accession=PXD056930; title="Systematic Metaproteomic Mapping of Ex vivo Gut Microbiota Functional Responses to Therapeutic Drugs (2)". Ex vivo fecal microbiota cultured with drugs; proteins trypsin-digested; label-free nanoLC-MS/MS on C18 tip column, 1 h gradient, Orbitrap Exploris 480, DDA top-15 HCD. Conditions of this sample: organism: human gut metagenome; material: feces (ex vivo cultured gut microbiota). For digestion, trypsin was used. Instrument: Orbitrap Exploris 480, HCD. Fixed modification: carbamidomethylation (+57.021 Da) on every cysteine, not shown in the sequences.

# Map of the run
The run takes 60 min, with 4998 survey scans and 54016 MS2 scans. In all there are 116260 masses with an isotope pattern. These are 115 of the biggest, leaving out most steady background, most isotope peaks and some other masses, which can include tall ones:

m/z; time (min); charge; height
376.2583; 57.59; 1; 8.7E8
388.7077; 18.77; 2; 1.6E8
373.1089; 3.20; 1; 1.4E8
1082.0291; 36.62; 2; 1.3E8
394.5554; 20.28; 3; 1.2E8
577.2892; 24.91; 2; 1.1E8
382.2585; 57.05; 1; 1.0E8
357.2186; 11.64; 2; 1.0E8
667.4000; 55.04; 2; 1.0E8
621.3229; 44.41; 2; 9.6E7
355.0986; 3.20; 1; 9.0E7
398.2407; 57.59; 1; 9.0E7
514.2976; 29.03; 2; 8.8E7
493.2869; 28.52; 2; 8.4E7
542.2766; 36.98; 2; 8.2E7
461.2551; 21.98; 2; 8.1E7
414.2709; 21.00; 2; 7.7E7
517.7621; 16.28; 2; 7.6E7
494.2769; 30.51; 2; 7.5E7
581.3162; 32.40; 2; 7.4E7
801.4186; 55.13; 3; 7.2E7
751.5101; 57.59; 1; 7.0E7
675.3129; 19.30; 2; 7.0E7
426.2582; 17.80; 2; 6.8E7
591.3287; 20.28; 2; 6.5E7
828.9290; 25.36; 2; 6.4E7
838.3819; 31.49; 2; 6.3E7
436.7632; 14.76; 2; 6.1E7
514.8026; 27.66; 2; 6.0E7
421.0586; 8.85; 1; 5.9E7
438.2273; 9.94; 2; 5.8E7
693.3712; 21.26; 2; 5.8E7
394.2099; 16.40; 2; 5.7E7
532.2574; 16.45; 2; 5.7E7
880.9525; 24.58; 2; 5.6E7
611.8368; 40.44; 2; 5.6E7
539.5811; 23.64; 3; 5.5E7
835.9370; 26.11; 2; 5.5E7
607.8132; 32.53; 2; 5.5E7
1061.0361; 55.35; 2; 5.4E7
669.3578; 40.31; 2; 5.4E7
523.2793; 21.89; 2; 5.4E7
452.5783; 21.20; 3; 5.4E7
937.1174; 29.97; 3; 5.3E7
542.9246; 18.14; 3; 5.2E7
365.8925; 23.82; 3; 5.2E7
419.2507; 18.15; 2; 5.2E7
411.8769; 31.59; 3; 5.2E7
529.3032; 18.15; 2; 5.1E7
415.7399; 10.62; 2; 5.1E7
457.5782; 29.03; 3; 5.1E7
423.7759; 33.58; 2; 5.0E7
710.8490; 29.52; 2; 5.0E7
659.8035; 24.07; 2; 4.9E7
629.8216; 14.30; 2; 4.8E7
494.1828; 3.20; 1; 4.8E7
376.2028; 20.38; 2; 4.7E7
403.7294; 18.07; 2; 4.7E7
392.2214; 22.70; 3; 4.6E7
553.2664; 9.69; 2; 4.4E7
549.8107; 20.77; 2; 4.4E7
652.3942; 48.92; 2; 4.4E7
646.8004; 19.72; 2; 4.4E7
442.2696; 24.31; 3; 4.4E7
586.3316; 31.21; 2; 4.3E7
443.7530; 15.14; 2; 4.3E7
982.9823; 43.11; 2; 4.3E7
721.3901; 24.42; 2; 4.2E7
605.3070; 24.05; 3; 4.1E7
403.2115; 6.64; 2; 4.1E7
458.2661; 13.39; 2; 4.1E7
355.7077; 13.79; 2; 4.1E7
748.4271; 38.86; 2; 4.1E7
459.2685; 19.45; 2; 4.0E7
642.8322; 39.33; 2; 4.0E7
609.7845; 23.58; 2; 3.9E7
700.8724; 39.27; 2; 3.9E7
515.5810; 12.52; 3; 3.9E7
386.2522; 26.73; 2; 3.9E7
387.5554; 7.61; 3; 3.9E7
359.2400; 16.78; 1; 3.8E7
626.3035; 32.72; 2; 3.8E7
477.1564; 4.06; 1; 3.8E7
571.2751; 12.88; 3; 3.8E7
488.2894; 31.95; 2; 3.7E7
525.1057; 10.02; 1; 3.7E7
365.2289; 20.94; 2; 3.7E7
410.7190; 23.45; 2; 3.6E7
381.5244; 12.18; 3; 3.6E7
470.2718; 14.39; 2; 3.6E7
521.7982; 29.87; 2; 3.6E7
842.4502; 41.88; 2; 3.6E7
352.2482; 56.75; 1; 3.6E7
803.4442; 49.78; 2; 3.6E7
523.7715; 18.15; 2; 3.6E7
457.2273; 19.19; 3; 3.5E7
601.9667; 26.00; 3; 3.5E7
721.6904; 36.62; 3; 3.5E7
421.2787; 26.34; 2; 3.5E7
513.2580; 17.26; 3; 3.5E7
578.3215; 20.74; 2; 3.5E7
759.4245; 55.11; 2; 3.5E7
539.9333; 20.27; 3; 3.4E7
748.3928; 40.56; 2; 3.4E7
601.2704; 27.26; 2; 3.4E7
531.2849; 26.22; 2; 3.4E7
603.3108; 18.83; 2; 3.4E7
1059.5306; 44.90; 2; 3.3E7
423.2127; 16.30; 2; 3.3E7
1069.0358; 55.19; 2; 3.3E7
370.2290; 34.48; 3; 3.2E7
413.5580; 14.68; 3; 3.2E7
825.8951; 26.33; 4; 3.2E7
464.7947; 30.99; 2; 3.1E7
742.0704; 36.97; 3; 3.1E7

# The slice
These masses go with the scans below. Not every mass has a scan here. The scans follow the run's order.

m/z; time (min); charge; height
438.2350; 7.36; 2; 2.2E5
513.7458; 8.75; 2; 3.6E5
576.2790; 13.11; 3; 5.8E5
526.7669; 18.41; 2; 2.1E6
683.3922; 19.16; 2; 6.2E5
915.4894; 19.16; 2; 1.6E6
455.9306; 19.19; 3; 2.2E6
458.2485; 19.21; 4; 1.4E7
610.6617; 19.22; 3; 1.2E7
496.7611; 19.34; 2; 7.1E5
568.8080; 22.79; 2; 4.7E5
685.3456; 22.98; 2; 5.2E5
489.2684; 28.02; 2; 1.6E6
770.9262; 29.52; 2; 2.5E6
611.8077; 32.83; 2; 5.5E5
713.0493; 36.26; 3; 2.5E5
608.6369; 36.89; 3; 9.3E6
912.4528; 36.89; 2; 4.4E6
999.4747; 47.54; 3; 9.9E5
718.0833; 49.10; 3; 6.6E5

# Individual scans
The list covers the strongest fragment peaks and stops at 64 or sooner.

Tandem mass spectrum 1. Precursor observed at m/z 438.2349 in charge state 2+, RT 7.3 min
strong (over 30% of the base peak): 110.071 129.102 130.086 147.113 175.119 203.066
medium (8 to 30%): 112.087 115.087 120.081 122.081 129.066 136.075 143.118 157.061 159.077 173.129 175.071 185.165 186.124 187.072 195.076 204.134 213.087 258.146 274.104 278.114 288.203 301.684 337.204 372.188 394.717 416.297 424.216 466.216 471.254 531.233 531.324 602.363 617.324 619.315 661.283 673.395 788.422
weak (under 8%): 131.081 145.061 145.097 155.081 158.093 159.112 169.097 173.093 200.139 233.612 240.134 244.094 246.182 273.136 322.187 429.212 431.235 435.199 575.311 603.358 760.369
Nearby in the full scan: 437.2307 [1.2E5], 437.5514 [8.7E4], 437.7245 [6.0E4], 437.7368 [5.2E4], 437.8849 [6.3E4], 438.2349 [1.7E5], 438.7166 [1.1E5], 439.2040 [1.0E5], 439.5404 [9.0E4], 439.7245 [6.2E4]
Explained peaks:
ion	m/z
y1	175.12
b2	203.07
y6	673.40
y5	602.36
y6²⁺	337.20
y4	531.32
a2	175.07
b3	274.10
y3	416.30
y2	288.20
y5²⁺	301.68
imm. R-NH3	112.09
y7²⁺	394.72
y7	788.42
y1-NH3	158.09
Leading candidate: SDAADKLR 99%

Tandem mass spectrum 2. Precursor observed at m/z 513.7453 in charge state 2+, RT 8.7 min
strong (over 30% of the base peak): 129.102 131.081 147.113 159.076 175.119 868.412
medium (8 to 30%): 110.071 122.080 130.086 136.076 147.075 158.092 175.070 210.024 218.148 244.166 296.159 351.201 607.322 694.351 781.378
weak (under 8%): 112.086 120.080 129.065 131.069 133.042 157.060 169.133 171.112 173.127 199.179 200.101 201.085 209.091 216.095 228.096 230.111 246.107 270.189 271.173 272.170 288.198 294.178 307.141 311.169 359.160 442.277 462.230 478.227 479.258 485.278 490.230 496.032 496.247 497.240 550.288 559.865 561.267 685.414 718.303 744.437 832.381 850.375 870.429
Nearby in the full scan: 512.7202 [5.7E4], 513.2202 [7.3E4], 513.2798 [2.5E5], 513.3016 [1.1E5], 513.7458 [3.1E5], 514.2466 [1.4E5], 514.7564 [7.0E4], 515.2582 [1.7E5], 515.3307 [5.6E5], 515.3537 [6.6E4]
Explained peaks:
ion	m/z
a2	131.08
b2	159.08
y1-H2O	129.10
y1	147.11
y9	868.41
y7	694.35
y1-NH3	130.09
y6	607.32
y3	351.20
y8	781.38
SS-CO internal	147.08
SS internal	175.07
y4-NH3	462.23
b3-H2O	228.10
y4	479.26
y5	550.29
imm. F	120.08
y2	294.18
AQ internal	200.10
GA internal	129.07
SS-H2O internal	157.06
SGA internal	216.10
b3	246.11
Leading candidate: SASSSGAQGFK 99%

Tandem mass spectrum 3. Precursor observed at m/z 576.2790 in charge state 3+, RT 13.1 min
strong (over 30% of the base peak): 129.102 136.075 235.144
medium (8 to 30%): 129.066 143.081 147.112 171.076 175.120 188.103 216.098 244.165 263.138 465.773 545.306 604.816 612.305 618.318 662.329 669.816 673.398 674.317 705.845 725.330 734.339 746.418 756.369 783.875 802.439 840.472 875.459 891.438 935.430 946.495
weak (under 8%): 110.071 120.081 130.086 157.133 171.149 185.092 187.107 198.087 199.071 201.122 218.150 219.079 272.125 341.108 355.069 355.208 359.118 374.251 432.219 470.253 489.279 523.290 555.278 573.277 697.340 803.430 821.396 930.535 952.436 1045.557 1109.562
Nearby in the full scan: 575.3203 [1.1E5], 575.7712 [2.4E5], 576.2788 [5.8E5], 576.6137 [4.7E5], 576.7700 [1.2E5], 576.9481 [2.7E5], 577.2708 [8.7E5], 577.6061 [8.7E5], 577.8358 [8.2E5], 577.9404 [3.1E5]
Explained peaks:
ion	m/z
imm. Y	136.08
b2	216.10
y12²⁺	756.37
y1	175.12
y11²⁺	705.85
a2	188.10
y6	802.44
y9²⁺	604.82
y5	673.40
y4	545.31
y10²⁺	662.33
y7²⁺	465.77
y3	432.22
y8	1045.56
y7	930.54
b2-NH3	199.07
y8²⁺	523.29
b2-H2O	198.09
Leading candidate: NTTSDYDKEKLQER 99%

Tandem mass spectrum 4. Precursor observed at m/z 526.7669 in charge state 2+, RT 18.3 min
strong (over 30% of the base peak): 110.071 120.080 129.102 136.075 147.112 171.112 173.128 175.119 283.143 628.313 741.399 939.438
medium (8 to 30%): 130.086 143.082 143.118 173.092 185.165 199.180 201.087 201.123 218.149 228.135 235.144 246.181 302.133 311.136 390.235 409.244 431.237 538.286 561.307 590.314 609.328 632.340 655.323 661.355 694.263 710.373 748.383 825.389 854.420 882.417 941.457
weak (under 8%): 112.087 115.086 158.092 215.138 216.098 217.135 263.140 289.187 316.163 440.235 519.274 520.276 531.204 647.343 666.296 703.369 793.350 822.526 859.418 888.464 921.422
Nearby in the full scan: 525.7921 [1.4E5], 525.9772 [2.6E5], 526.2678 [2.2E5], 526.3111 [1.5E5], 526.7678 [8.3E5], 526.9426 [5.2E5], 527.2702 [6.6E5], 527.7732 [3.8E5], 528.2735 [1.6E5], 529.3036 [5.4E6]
Explained peaks:
ion	m/z
imm. Y	136.08
y9	939.44
y1-H2O	129.10
y1	147.11
b2	171.11
y8	882.42
a2	143.12
y1-NH3	130.09
y6	710.37
y3	409.24
YV-CO internal	235.14
TAE internal	302.13
y5	609.33
y4	538.29
y7	825.39
y2	246.18
b3	228.14
AE internal	201.09
TA internal	173.09
y9-H2O	921.42
y4-H2O	520.28
YV internal	263.14
Leading candidate: LGGDTAEYVK 99%
Further peaks fit a co-eluting peptide: KSTPFAAQSAAETAAK/3 at m/z 526.94, with y2 218.15, y3 289.19, y4 390.24, y5 519.27, y6 590.31, b6 632.34, y7 661.36, y8 748.38

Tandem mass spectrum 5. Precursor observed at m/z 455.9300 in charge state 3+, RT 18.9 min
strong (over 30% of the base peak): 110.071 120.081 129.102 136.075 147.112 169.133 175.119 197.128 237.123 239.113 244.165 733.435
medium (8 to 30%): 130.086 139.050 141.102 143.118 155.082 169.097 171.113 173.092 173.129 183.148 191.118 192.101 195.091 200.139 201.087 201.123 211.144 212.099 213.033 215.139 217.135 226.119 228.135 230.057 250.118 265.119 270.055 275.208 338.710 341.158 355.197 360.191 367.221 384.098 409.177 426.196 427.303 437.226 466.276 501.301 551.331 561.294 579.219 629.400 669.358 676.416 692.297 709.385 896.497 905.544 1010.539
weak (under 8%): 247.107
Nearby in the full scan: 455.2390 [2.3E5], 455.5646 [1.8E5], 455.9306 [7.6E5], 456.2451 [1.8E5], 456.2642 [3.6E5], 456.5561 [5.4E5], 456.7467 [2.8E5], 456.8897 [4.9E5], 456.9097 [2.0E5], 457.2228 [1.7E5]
Explained peaks:
ion	m/z
a2	237.12
y1-H2O	129.10
imm. Y	136.08
y1	147.11
y7	905.54
y4	501.30
y1-NH3	130.09
YPV internal	360.19
y2	275.21
KPE internal	355.20
b2	265.12
y9²⁺	551.33
y5	629.40
b2-H2O	247.11
Leading candidate: TYPVYLKPEKK 99%

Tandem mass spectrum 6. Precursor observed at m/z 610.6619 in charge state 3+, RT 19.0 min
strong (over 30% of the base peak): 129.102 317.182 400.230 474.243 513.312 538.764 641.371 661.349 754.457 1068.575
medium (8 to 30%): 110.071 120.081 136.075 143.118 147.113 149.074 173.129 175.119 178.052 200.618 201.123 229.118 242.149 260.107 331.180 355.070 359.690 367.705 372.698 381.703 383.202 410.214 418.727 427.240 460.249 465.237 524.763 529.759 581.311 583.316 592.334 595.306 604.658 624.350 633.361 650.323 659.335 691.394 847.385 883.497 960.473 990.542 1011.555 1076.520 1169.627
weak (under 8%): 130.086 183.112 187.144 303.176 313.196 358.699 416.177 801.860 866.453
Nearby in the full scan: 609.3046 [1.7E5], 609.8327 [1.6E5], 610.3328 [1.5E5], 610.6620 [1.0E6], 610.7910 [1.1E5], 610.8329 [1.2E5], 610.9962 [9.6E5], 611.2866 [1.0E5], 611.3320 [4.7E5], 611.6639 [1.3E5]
Explained peaks:
ion	m/z
y4	400.23
b10²⁺	538.76
y6	641.37
a2	129.10
b6	661.35
y5	513.31
y7	754.46
b9²⁺	474.24
y10	1068.58
y1	175.12
b11²⁺	595.31
b12²⁺	659.34
y8	883.50
b7²⁺	381.70
precursor-H2O³⁺	604.66
b6²⁺	331.18
b10-H2O²⁺	529.76
b8²⁺	410.21
imm. H	110.07
y4-NH3	383.20
y6-NH3	624.35
b4	427.24
y11	1169.63
y4²⁺	200.62
y9	1011.56
b10	1076.52
b9-H2O²⁺	465.24
b12-H2O²⁺	650.32
IQ internal	242.15
b7-H2O²⁺	372.70
a6	633.36
b3	313.20
TGQE internal	416.18
y3	303.18
Leading candidate: VGRNPHTGQEIQIPAGR 99%

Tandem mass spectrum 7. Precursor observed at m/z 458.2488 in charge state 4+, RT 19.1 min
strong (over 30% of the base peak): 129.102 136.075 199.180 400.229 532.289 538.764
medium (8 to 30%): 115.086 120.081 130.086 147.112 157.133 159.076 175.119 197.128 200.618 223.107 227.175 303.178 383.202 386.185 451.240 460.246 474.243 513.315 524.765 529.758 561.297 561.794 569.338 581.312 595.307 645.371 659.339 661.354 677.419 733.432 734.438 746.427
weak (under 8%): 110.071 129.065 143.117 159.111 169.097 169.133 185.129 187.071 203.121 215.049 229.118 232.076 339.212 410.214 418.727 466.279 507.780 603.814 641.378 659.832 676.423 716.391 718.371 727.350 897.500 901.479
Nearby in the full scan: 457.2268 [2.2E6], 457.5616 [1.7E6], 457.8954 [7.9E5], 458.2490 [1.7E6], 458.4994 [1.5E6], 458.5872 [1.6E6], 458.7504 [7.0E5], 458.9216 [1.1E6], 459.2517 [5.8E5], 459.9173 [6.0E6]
The same neutral mass as scan 6, in a different charge state and at about the same time. Recurring here: that scan's b11²⁺, b12²⁺, y1, y3, y4, y4²⁺, y5 and y6.
Explained peaks:
ion	m/z
y4	400.23
b10²⁺	538.76
a2	129.10
b9²⁺	474.24
y4²⁺	200.62
y1	175.12
b11²⁺	595.31
y3	303.18
b12²⁺	659.34
b10-H2O²⁺	529.76
TG internal	159.08
b6	661.35
y5	513.32
y4-NH3	383.20
imm. H	110.07
y6	641.38
PA internal	169.10
AG internal	129.07
b8²⁺	410.21
Leading candidate: VGRNPHTGQEIQIPAGR 99%

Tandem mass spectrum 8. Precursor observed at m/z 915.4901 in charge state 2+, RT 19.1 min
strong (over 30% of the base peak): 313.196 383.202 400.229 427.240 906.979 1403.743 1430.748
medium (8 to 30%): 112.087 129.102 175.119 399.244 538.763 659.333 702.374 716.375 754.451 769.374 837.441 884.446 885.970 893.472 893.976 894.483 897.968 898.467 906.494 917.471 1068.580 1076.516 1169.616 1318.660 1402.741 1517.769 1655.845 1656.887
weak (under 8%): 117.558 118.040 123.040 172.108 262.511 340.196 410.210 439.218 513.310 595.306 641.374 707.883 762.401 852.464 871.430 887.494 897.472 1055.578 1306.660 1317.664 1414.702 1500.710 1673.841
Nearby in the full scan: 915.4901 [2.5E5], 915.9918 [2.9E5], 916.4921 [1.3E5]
The same neutral mass as scan 7, at another charge and at about the same time. Shared peaks include scan 7's b8²⁺, b10²⁺, b11²⁺, b12²⁺, y1, y4, y5 and y6.
Explained peaks:
ion	m/z
precursor-NH3²⁺	906.98
y13	1403.74
y4	400.23
b4	427.24
y4-NH3	383.20
b3	313.20
b13	1430.75
b12²⁺	659.33
y1	175.12
y7	754.45
precursor-H2O²⁺	906.49
b10	1076.52
a13	1402.74
y13²⁺	702.37
y14	1517.77
y10	1068.58
y11	1169.62
y15-NH3	1656.89
b16	1655.85
b10²⁺	538.76
a2	129.10
y15²⁺	837.44
a4	399.24
imm. R-NH3	112.09
b12	1317.66
y6	641.37
y5	513.31
b8²⁺	410.21
b7	762.40
y12	1306.66
b11²⁺	595.31
Leading candidate: VGRNPHTGQEIQIPAGR 99%

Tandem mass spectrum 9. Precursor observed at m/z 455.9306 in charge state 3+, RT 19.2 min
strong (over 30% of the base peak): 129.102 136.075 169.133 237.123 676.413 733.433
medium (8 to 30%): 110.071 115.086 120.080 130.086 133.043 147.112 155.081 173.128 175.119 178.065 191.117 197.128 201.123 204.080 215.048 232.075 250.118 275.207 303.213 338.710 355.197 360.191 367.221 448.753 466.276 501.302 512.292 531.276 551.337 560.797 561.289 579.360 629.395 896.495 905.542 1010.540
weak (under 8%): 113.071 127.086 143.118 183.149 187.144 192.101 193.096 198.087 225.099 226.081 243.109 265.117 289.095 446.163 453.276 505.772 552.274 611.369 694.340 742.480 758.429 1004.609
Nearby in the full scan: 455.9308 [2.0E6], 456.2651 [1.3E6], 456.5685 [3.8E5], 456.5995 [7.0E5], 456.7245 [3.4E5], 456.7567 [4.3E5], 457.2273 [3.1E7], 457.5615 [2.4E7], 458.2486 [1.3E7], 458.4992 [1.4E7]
The same precursor as scan 5 and at about the same time. The peaks in common include that scan's b2, y1, y2, y4, y5, y7 and y9²⁺.
Explained peaks:
ion	m/z
a2	237.12
imm. Y	136.08
y1-H2O	129.10
y4	501.30
y7	905.54
y1	147.11
YPV internal	360.19
y9²⁺	551.34
y1-NH3	130.09
KPE internal	355.20
y2	275.21
y5	629.40
y6	742.48
y8	1004.61
y7²⁺	453.28
b2	265.12
Leading candidate: TYPVYLKPEKK 99%

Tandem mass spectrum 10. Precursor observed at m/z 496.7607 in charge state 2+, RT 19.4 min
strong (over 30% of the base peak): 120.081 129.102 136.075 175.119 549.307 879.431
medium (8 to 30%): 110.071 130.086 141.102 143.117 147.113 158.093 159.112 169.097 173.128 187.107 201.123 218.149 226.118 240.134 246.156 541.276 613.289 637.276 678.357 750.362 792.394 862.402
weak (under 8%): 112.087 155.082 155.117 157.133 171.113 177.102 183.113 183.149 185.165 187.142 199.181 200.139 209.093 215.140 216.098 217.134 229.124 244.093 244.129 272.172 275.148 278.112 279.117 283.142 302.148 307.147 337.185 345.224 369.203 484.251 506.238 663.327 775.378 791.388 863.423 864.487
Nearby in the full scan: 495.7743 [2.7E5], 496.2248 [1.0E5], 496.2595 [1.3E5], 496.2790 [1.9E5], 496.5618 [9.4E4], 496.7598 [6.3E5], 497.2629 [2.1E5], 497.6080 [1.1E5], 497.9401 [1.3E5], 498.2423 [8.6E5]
Explained peaks:
ion	m/z
imm. F	120.08
y8	879.43
y1	175.12
y7	792.39
a2	173.13
b2	201.12
y6	678.36
y8-NH3	862.40
y2	246.16
y1-NH3	158.09
b2-H2O	183.11
y3	345.22
y7-NH3	775.38
imm. R-NH3	112.09
Leading candidate: LSNEGFVAR 99%

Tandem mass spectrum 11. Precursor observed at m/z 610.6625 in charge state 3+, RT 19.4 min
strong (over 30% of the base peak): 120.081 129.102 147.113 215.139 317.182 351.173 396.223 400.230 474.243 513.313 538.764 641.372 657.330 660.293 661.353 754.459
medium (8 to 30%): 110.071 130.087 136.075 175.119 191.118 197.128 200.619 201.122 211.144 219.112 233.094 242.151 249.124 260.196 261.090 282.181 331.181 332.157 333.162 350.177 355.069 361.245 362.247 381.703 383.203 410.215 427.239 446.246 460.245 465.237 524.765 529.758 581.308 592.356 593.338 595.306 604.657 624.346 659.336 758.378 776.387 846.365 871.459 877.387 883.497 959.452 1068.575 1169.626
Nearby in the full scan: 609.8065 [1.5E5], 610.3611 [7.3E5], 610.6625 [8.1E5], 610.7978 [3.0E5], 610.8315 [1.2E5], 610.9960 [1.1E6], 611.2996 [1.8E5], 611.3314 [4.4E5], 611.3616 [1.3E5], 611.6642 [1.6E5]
Same neutral mass as scan 8, at another charge and at about the same time. Recurring here: scan 8's b12²⁺, y1, y4, y5, y6, y7, y10 and y11.
Explained peaks:
ion	m/z
y4	400.23
b10²⁺	538.76
a2	129.10
y6	641.37
b6	661.35
y7	754.46
b9²⁺	474.24
y5	513.31
b12²⁺	659.34
y8	883.50
imm. H	110.07
y1	175.12
y10	1068.58
b11²⁺	595.31
b7²⁺	381.70
b10-H2O²⁺	529.76
y4-NH3	383.20
b4	427.24
precursor-H2O³⁺	604.66
IPA internal	282.18
b6²⁺	331.18
y6-NH3	624.35
b8²⁺	410.22
y11	1169.63
b9-H2O²⁺	465.24
IP internal	211.14
y4²⁺	200.62
IQ internal	242.15
Leading candidate: VGRNPHTGQEIQIPAGR 99%

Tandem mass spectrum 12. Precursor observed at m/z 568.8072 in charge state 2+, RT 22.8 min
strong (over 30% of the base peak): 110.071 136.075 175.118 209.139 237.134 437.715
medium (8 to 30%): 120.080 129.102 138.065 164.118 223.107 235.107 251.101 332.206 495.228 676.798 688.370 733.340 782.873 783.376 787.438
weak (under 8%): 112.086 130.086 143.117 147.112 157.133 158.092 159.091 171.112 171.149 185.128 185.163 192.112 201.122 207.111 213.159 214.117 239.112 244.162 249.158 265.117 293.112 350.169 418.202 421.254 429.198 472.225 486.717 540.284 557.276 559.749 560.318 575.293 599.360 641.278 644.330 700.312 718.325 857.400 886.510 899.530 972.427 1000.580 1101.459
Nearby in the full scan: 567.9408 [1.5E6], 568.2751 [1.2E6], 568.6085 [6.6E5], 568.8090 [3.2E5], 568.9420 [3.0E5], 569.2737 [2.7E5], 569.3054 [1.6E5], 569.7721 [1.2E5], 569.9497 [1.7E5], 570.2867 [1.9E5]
Explained peaks:
ion	m/z
imm. Y	136.08
y1	175.12
y7	688.37
b2	251.10
a2	223.11
y8	787.44
y5	560.32
b3	350.17
y9	886.51
imm. R-NH3	112.09
y1-NH3	158.09
Leading candidate: SYVVGAGINTR 99%

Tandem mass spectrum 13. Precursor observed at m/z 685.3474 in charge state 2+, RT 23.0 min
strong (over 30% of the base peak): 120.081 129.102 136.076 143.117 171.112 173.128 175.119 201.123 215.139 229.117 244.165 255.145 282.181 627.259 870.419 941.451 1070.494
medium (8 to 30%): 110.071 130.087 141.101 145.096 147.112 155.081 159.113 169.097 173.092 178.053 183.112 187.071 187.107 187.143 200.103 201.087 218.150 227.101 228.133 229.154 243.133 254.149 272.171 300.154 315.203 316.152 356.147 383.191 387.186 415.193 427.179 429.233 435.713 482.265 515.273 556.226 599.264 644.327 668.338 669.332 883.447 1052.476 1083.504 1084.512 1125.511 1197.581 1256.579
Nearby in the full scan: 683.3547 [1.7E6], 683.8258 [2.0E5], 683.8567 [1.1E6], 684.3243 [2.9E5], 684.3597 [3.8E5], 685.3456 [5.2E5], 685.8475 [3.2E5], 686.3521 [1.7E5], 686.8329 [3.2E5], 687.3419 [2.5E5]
Explained peaks:
ion	m/z
y8	870.42
b2	201.12
y1-H2O	129.10
y9	941.45
b3-H2O	282.18
y10	1070.49
PEEAEA internal	627.26
y2	244.17
a2	173.13
y1	147.11
y8²⁺	435.71
PEE internal	356.15
EAPE internal	427.18
y1-NH3	130.09
PEEAE internal	556.23
y6	644.33
y3	315.20
SVE internal	316.15
b2-H2O	183.11
VEA internal	300.15
y7²⁺	387.19
y10-H2O	1052.48
b4	429.23
y5	515.27
y12	1256.58
b5-H2O	482.27
Leading candidate: LSVEAPEEAEAPK 99%

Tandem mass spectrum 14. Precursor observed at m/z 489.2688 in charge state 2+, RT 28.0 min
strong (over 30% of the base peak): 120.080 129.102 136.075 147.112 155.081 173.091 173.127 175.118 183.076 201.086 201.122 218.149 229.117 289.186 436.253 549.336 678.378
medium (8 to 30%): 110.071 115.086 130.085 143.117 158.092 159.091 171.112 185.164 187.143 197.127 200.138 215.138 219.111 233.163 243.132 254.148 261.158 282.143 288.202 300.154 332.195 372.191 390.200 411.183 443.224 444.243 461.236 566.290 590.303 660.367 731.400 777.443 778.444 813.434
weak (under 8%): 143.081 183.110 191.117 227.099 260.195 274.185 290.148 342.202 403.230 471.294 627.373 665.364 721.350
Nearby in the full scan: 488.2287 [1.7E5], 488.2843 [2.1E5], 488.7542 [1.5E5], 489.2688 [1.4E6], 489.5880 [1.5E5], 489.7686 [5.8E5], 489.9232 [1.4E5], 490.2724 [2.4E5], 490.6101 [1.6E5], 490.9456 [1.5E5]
Explained peaks:
ion	m/z
imm. F	120.08
y1-H2O	129.10
y6	678.38
y4	436.25
y1	147.11
y2	218.15
a2	173.09
y3	289.19
y5	549.34
b2	201.09
y2-NH3	201.12
VE internal	229.12
b2-H2O	183.08
y6-H2O	660.37
AV-CO internal	143.12
b3-H2O	282.14
y1-NH3	130.09
y7	777.44
EI-CO internal	215.14
AV internal	171.11
FA internal	219.11
EI internal	243.13
IFA internal	332.20
EIF-H2O internal	372.19
EIF internal	390.20
EIFA internal	461.24
b4-H2O	411.18
y2-H2O	200.14
IF internal	261.16
AA-CO internal	115.09
IF-CO internal	233.16
b3	300.15
VEI internal	342.20
FA-CO internal	191.12
FAA internal	290.15
AA internal	143.08
IFAA internal	403.23
Leading candidate: EAVEIFAAK 99%

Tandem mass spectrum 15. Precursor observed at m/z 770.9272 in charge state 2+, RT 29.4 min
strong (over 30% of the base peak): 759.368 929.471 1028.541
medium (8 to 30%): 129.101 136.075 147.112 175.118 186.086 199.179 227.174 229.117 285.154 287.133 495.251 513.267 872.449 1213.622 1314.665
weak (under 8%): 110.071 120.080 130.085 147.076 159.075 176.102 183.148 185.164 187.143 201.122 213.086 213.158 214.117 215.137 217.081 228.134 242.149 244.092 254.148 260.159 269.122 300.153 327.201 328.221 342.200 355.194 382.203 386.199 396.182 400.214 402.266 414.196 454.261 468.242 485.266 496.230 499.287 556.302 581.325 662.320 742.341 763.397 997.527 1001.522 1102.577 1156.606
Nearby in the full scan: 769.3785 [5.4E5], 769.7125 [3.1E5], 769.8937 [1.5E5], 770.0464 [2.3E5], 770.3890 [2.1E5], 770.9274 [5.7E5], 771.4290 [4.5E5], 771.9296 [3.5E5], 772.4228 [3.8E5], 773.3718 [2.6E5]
Explained peaks:
ion	m/z
y8	759.37
y10	929.47
y11	1028.54
a2	199.18
b2	227.17
TGQ internal	287.13
y14	1314.67
y13	1213.62
y1	175.12
GQ internal	186.09
y9	872.45
GQV internal	285.15
LT internal	215.14
y8-NH3	742.34
y12	1156.61
QV internal	228.13
LTGQ internal	400.21
TG internal	159.08
b3	328.22
LT-CO internal	187.14
y7	662.32
TGQV internal	386.20
TGQ-H2O internal	269.12
Leading candidate: LLTGQVGLPGTNSGAR 99%

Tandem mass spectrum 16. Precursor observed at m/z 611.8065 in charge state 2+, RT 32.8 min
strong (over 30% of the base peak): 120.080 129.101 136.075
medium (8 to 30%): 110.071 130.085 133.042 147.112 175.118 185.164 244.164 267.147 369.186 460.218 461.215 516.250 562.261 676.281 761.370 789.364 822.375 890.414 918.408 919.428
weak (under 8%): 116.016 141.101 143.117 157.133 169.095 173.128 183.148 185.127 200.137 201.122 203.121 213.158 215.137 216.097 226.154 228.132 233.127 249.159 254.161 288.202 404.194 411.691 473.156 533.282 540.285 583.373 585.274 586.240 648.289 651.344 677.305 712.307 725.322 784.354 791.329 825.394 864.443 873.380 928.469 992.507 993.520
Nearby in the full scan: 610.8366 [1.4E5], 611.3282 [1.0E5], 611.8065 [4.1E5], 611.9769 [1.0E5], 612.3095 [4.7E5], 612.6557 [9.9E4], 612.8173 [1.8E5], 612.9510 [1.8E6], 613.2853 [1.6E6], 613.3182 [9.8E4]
Explained peaks: -
Leading candidate: no confident match

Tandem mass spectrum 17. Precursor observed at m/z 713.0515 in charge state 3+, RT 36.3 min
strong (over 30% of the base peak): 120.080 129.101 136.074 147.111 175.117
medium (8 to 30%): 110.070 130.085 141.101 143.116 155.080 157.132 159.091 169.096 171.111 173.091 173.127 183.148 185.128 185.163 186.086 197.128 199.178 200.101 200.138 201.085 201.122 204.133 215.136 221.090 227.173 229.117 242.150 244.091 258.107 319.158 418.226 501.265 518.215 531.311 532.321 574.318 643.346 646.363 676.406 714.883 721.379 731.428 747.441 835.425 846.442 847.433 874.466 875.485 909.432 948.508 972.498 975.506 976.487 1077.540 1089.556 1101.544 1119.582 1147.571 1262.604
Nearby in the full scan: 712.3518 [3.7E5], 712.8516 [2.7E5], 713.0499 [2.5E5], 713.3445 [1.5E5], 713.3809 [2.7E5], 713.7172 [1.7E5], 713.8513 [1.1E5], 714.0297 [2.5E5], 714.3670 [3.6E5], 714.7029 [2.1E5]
Explained peaks:
ion	m/z
imm. Y	136.07
y1-H2O	129.10
imm. F	120.08
y1	147.11
y7	835.43
y1-NH3	130.09
y7²⁺	418.23
b8	875.49
b6	676.41
y9	1077.54
y8	948.51
y11	1262.60
y5	574.32
b7	747.44
b12-NH3²⁺	643.35
y6	721.38
b2	200.14
Leading candidate: KAYVTLAQGQEINFAQEVK 99%
Further peaks fit a co-eluting peptide: YGDGGTDINPIFR/2 at m/z 712.84, with y1 175.12, b2 221.09, y4 532.32, y5 646.36, y7 874.47, y10 1089.56

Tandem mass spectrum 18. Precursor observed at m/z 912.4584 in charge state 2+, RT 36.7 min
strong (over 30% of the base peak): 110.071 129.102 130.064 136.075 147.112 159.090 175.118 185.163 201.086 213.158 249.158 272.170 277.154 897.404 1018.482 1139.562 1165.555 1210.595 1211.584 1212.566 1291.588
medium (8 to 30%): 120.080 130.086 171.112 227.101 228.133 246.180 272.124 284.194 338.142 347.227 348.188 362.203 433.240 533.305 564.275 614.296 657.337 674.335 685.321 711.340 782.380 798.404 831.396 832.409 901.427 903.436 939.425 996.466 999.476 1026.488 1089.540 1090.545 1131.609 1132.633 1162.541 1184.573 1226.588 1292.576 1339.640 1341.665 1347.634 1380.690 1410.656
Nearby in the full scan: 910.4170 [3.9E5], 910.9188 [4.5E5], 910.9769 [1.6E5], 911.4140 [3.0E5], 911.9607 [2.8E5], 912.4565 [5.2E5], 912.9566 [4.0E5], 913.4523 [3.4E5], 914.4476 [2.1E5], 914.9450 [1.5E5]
Explained peaks:
ion	m/z
imm. Y	136.08
y1-H2O	129.10
imm. W	159.09
y1	147.11
y10	1210.60
imm. H	110.07
a2	249.16
b2	277.15
y9	1139.56
b11	1291.59
y8	1026.49
b6	685.32
y11	1347.63
b7	798.40
y1-NH3	130.09
y11²⁺	674.34
y3	347.23
y4	533.31
b5	614.30
y2	246.18
b9	999.48
b3	348.19
precursor-H2O²⁺	903.44
AEH internal	338.14
b10	1162.54
Leading candidate: YLAEHALSNYEWTVK 90%

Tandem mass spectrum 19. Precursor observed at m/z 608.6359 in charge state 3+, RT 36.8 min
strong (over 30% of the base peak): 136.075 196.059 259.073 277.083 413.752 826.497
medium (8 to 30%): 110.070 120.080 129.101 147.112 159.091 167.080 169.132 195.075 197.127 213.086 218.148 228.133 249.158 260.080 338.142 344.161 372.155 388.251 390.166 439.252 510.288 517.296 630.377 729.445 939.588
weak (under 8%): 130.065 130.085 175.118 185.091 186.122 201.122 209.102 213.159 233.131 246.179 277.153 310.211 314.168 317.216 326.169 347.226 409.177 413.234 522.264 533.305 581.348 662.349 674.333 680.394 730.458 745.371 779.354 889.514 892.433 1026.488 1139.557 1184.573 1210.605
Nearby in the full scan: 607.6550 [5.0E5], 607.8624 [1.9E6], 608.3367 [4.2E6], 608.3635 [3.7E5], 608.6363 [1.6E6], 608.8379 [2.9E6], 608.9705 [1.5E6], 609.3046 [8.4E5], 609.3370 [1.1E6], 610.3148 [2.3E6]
Same neutral mass as scan 18, in a different charge state and at about the same time. Shared peaks include that scan's y1, y2, y3, y4, y8, y9, y10 and y11²⁺.
Explained peaks:
ion	m/z
imm. Y	136.08
a2	249.16
y1	147.11
imm. H	110.07
y1-H2O	129.10
imm. W	159.09
AEH internal	338.14
y1-NH3	130.09
y4	533.31
AEHA internal	409.18
y8	1026.49
y3	347.23
y10	1210.61
y9	1139.56
y2	246.18
LAE internal	314.17
b2	277.15
y5	662.35
y11²⁺	674.33
Leading candidate: YLAEHALSNYEWTVK 99%
Further peaks fit a co-eluting peptide: EM(+15.99)LPVLEAVAK/2 at m/z 608.34, with y2 218.15, b2 277.08, y3 317.22, y4 388.25, b3 390.17, y5 517.30, y6 630.38, y7 729.45, y8 826.50

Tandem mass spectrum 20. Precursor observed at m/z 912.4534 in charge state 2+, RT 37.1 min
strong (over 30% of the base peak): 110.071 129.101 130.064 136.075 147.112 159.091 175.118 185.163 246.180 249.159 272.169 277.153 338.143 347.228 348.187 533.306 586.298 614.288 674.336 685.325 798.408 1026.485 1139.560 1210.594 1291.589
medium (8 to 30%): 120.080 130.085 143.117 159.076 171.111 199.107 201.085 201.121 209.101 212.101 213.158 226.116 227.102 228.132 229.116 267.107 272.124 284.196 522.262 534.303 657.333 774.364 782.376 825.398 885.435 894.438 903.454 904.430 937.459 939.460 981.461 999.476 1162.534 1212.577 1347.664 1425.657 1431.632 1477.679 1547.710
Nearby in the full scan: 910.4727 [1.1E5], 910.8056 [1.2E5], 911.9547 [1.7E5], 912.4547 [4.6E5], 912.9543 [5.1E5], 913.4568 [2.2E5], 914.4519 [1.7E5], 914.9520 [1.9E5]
Same neutral mass as scan 19, at another charge and at about the same time. Shared peaks include scan 19's y1, y2, y3, y4, y8, y9, y10 and y11²⁺.
Explained peaks:
ion	m/z
imm. Y	136.08
y1	147.11
y1-H2O	129.10
imm. H	110.07
y10	1210.59
imm. W	159.09
y9	1139.56
y2	246.18
b2	277.15
a2	249.16
b11	1291.59
b6	685.33
y8	1026.49
b7	798.41
y3	347.23
y11²⁺	674.34
AEH internal	338.14
y4	533.31
b5	614.29
a5	586.30
b3	348.19
y1-NH3	130.09
a6	657.33
y11	1347.66
y7	939.46
b9	999.48
precursor-H2O²⁺	903.45
b10	1162.53
y13²⁺	774.36
b12	1477.68
b8	885.44
AE internal	201.09
EH internal	267.11
HA internal	209.10
y13	1547.71
LS internal	201.12
y6	825.40
b9-H2O	981.46
Leading candidate: YLAEHALSNYEWTVK 99%

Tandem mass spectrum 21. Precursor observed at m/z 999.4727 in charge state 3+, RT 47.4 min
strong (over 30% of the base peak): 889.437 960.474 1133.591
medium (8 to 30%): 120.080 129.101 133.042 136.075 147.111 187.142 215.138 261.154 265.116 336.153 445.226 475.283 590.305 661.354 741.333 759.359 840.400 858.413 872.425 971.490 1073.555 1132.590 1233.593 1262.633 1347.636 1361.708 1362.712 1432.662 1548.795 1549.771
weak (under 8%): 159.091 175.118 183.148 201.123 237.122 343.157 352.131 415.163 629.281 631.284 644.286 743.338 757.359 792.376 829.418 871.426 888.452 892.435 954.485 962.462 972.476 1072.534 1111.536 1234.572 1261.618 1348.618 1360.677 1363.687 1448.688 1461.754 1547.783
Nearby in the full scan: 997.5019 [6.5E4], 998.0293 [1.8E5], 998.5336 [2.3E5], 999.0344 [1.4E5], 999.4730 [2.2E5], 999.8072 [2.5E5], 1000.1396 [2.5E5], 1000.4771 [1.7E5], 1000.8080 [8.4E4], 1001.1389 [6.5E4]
Explained peaks:
ion	m/z
y8	889.44
y9	960.47
b8	858.41
b2	215.14
y10	1073.56
y1-H2O	129.10
a2	187.14
y4	475.28
y1	147.11
y8²⁺	445.23
y6	661.35
b8-H2O	840.40
y2	261.15
y12	1347.64
b9	971.49
y8-NH3	872.43
imm. C(cam)	133.04
y11	1233.59
b7	759.36
b7-H2O	741.33
y5	590.31
y8-H2O	871.43
y7	792.38
PMAD internal	415.16
b6	631.28
y13	1448.69
b9-NH3	954.49
DQV internal	343.16
IS internal	201.12
b11-H2O	1111.54
Leading candidate: TLTAEDQVISAASCTTNCLAPMADTLNK 99%

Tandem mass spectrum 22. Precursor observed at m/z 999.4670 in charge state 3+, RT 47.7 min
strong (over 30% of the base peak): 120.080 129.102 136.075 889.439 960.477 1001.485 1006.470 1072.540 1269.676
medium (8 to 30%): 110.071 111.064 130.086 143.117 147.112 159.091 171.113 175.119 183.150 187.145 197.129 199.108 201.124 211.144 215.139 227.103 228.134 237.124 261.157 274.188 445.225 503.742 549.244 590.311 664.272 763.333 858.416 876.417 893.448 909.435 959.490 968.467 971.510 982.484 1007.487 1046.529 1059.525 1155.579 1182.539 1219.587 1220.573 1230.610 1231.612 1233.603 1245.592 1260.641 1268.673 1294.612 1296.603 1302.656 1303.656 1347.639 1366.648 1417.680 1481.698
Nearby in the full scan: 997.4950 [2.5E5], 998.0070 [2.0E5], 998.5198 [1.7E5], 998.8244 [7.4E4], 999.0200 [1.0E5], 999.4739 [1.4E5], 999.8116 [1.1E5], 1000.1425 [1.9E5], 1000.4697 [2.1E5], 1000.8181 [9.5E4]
The same precursor as scan 21 and at about the same time. Shared peaks include scan 21's y1, y2, y5, y8, y8²⁺, y9, y11 and y12.
Explained peaks:
ion	m/z
y8	889.44
y9	960.48
y1-H2O	129.10
y1	147.11
b2	215.14
b8	858.42
a2	187.15
y2	261.16
y24-H2O²⁺	1296.60
y12	1347.64
y11	1233.60
b2-H2O	197.13
b9	971.51
y8²⁺	445.23
y1-NH3	130.09
y5	590.31
Leading candidate: TLTAEDQVISAASCTTNCLAPMADTLNK 90%

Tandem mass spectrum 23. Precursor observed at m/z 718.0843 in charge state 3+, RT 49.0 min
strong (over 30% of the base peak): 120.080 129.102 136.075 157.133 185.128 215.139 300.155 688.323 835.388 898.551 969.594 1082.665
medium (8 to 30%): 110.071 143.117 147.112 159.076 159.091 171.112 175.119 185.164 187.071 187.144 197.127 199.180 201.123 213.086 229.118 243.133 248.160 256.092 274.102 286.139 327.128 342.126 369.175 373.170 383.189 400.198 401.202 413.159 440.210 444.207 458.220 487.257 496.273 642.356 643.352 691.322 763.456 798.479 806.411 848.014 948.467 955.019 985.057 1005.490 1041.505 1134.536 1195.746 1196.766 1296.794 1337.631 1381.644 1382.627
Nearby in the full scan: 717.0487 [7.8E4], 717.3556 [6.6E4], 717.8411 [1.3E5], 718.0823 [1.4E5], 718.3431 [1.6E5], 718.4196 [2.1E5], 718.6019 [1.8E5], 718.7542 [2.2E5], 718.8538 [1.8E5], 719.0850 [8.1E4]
Explained peaks:
ion	m/z
a2	157.13
y9	969.59
b2	185.13
y10	1082.67
y1-H2O	129.10
b3	300.16
y8	898.55
DSA-H2O internal	256.09
y12	1296.79
y15²⁺	798.48
y11	1195.75
y1	147.11
ADLT internal	401.20
DSA internal	274.10
y2	248.16
y16²⁺	848.01
VAD internal	286.14
b5	458.22
DSAV internal	373.17
b4-H2O	369.18
b5-H2O	440.21
Leading candidate: ALDSAVADLTLIAGQRPVITK 99%

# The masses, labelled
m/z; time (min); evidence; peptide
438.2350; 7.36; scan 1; SDAADKLR
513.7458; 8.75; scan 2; SASSSGAQGFK
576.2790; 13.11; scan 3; NTTSDYDKEKLQER
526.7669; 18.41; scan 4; LGGDTAEYVK
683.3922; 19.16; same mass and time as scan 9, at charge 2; TYPVYLKPEKK
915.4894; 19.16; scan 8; VGRNPHTGQEIQIPAGR
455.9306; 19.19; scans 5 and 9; TYPVYLKPEKK
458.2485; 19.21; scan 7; VGRNPHTGQEIQIPAGR
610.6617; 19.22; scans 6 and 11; VGRNPHTGQEIQIPAGR
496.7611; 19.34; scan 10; LSNEGFVAR
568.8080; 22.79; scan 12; SYVVGAGINTR
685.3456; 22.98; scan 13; LSVEAPEEAEAPK
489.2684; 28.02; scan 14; EAVEIFAAK
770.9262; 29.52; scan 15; LLTGQVGLPGTNSGAR
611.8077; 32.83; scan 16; unassigned
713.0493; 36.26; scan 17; KAYVTLAQGQEINFAQEVK
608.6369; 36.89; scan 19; YLAEHALSNYEWTVK
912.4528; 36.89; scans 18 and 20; YLAEHALSNYEWTVK
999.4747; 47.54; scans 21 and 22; TLTAEDQVISAASCTTNCLAPMADTLNK
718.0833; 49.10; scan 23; ALDSAVADLTLIAGQRPVITK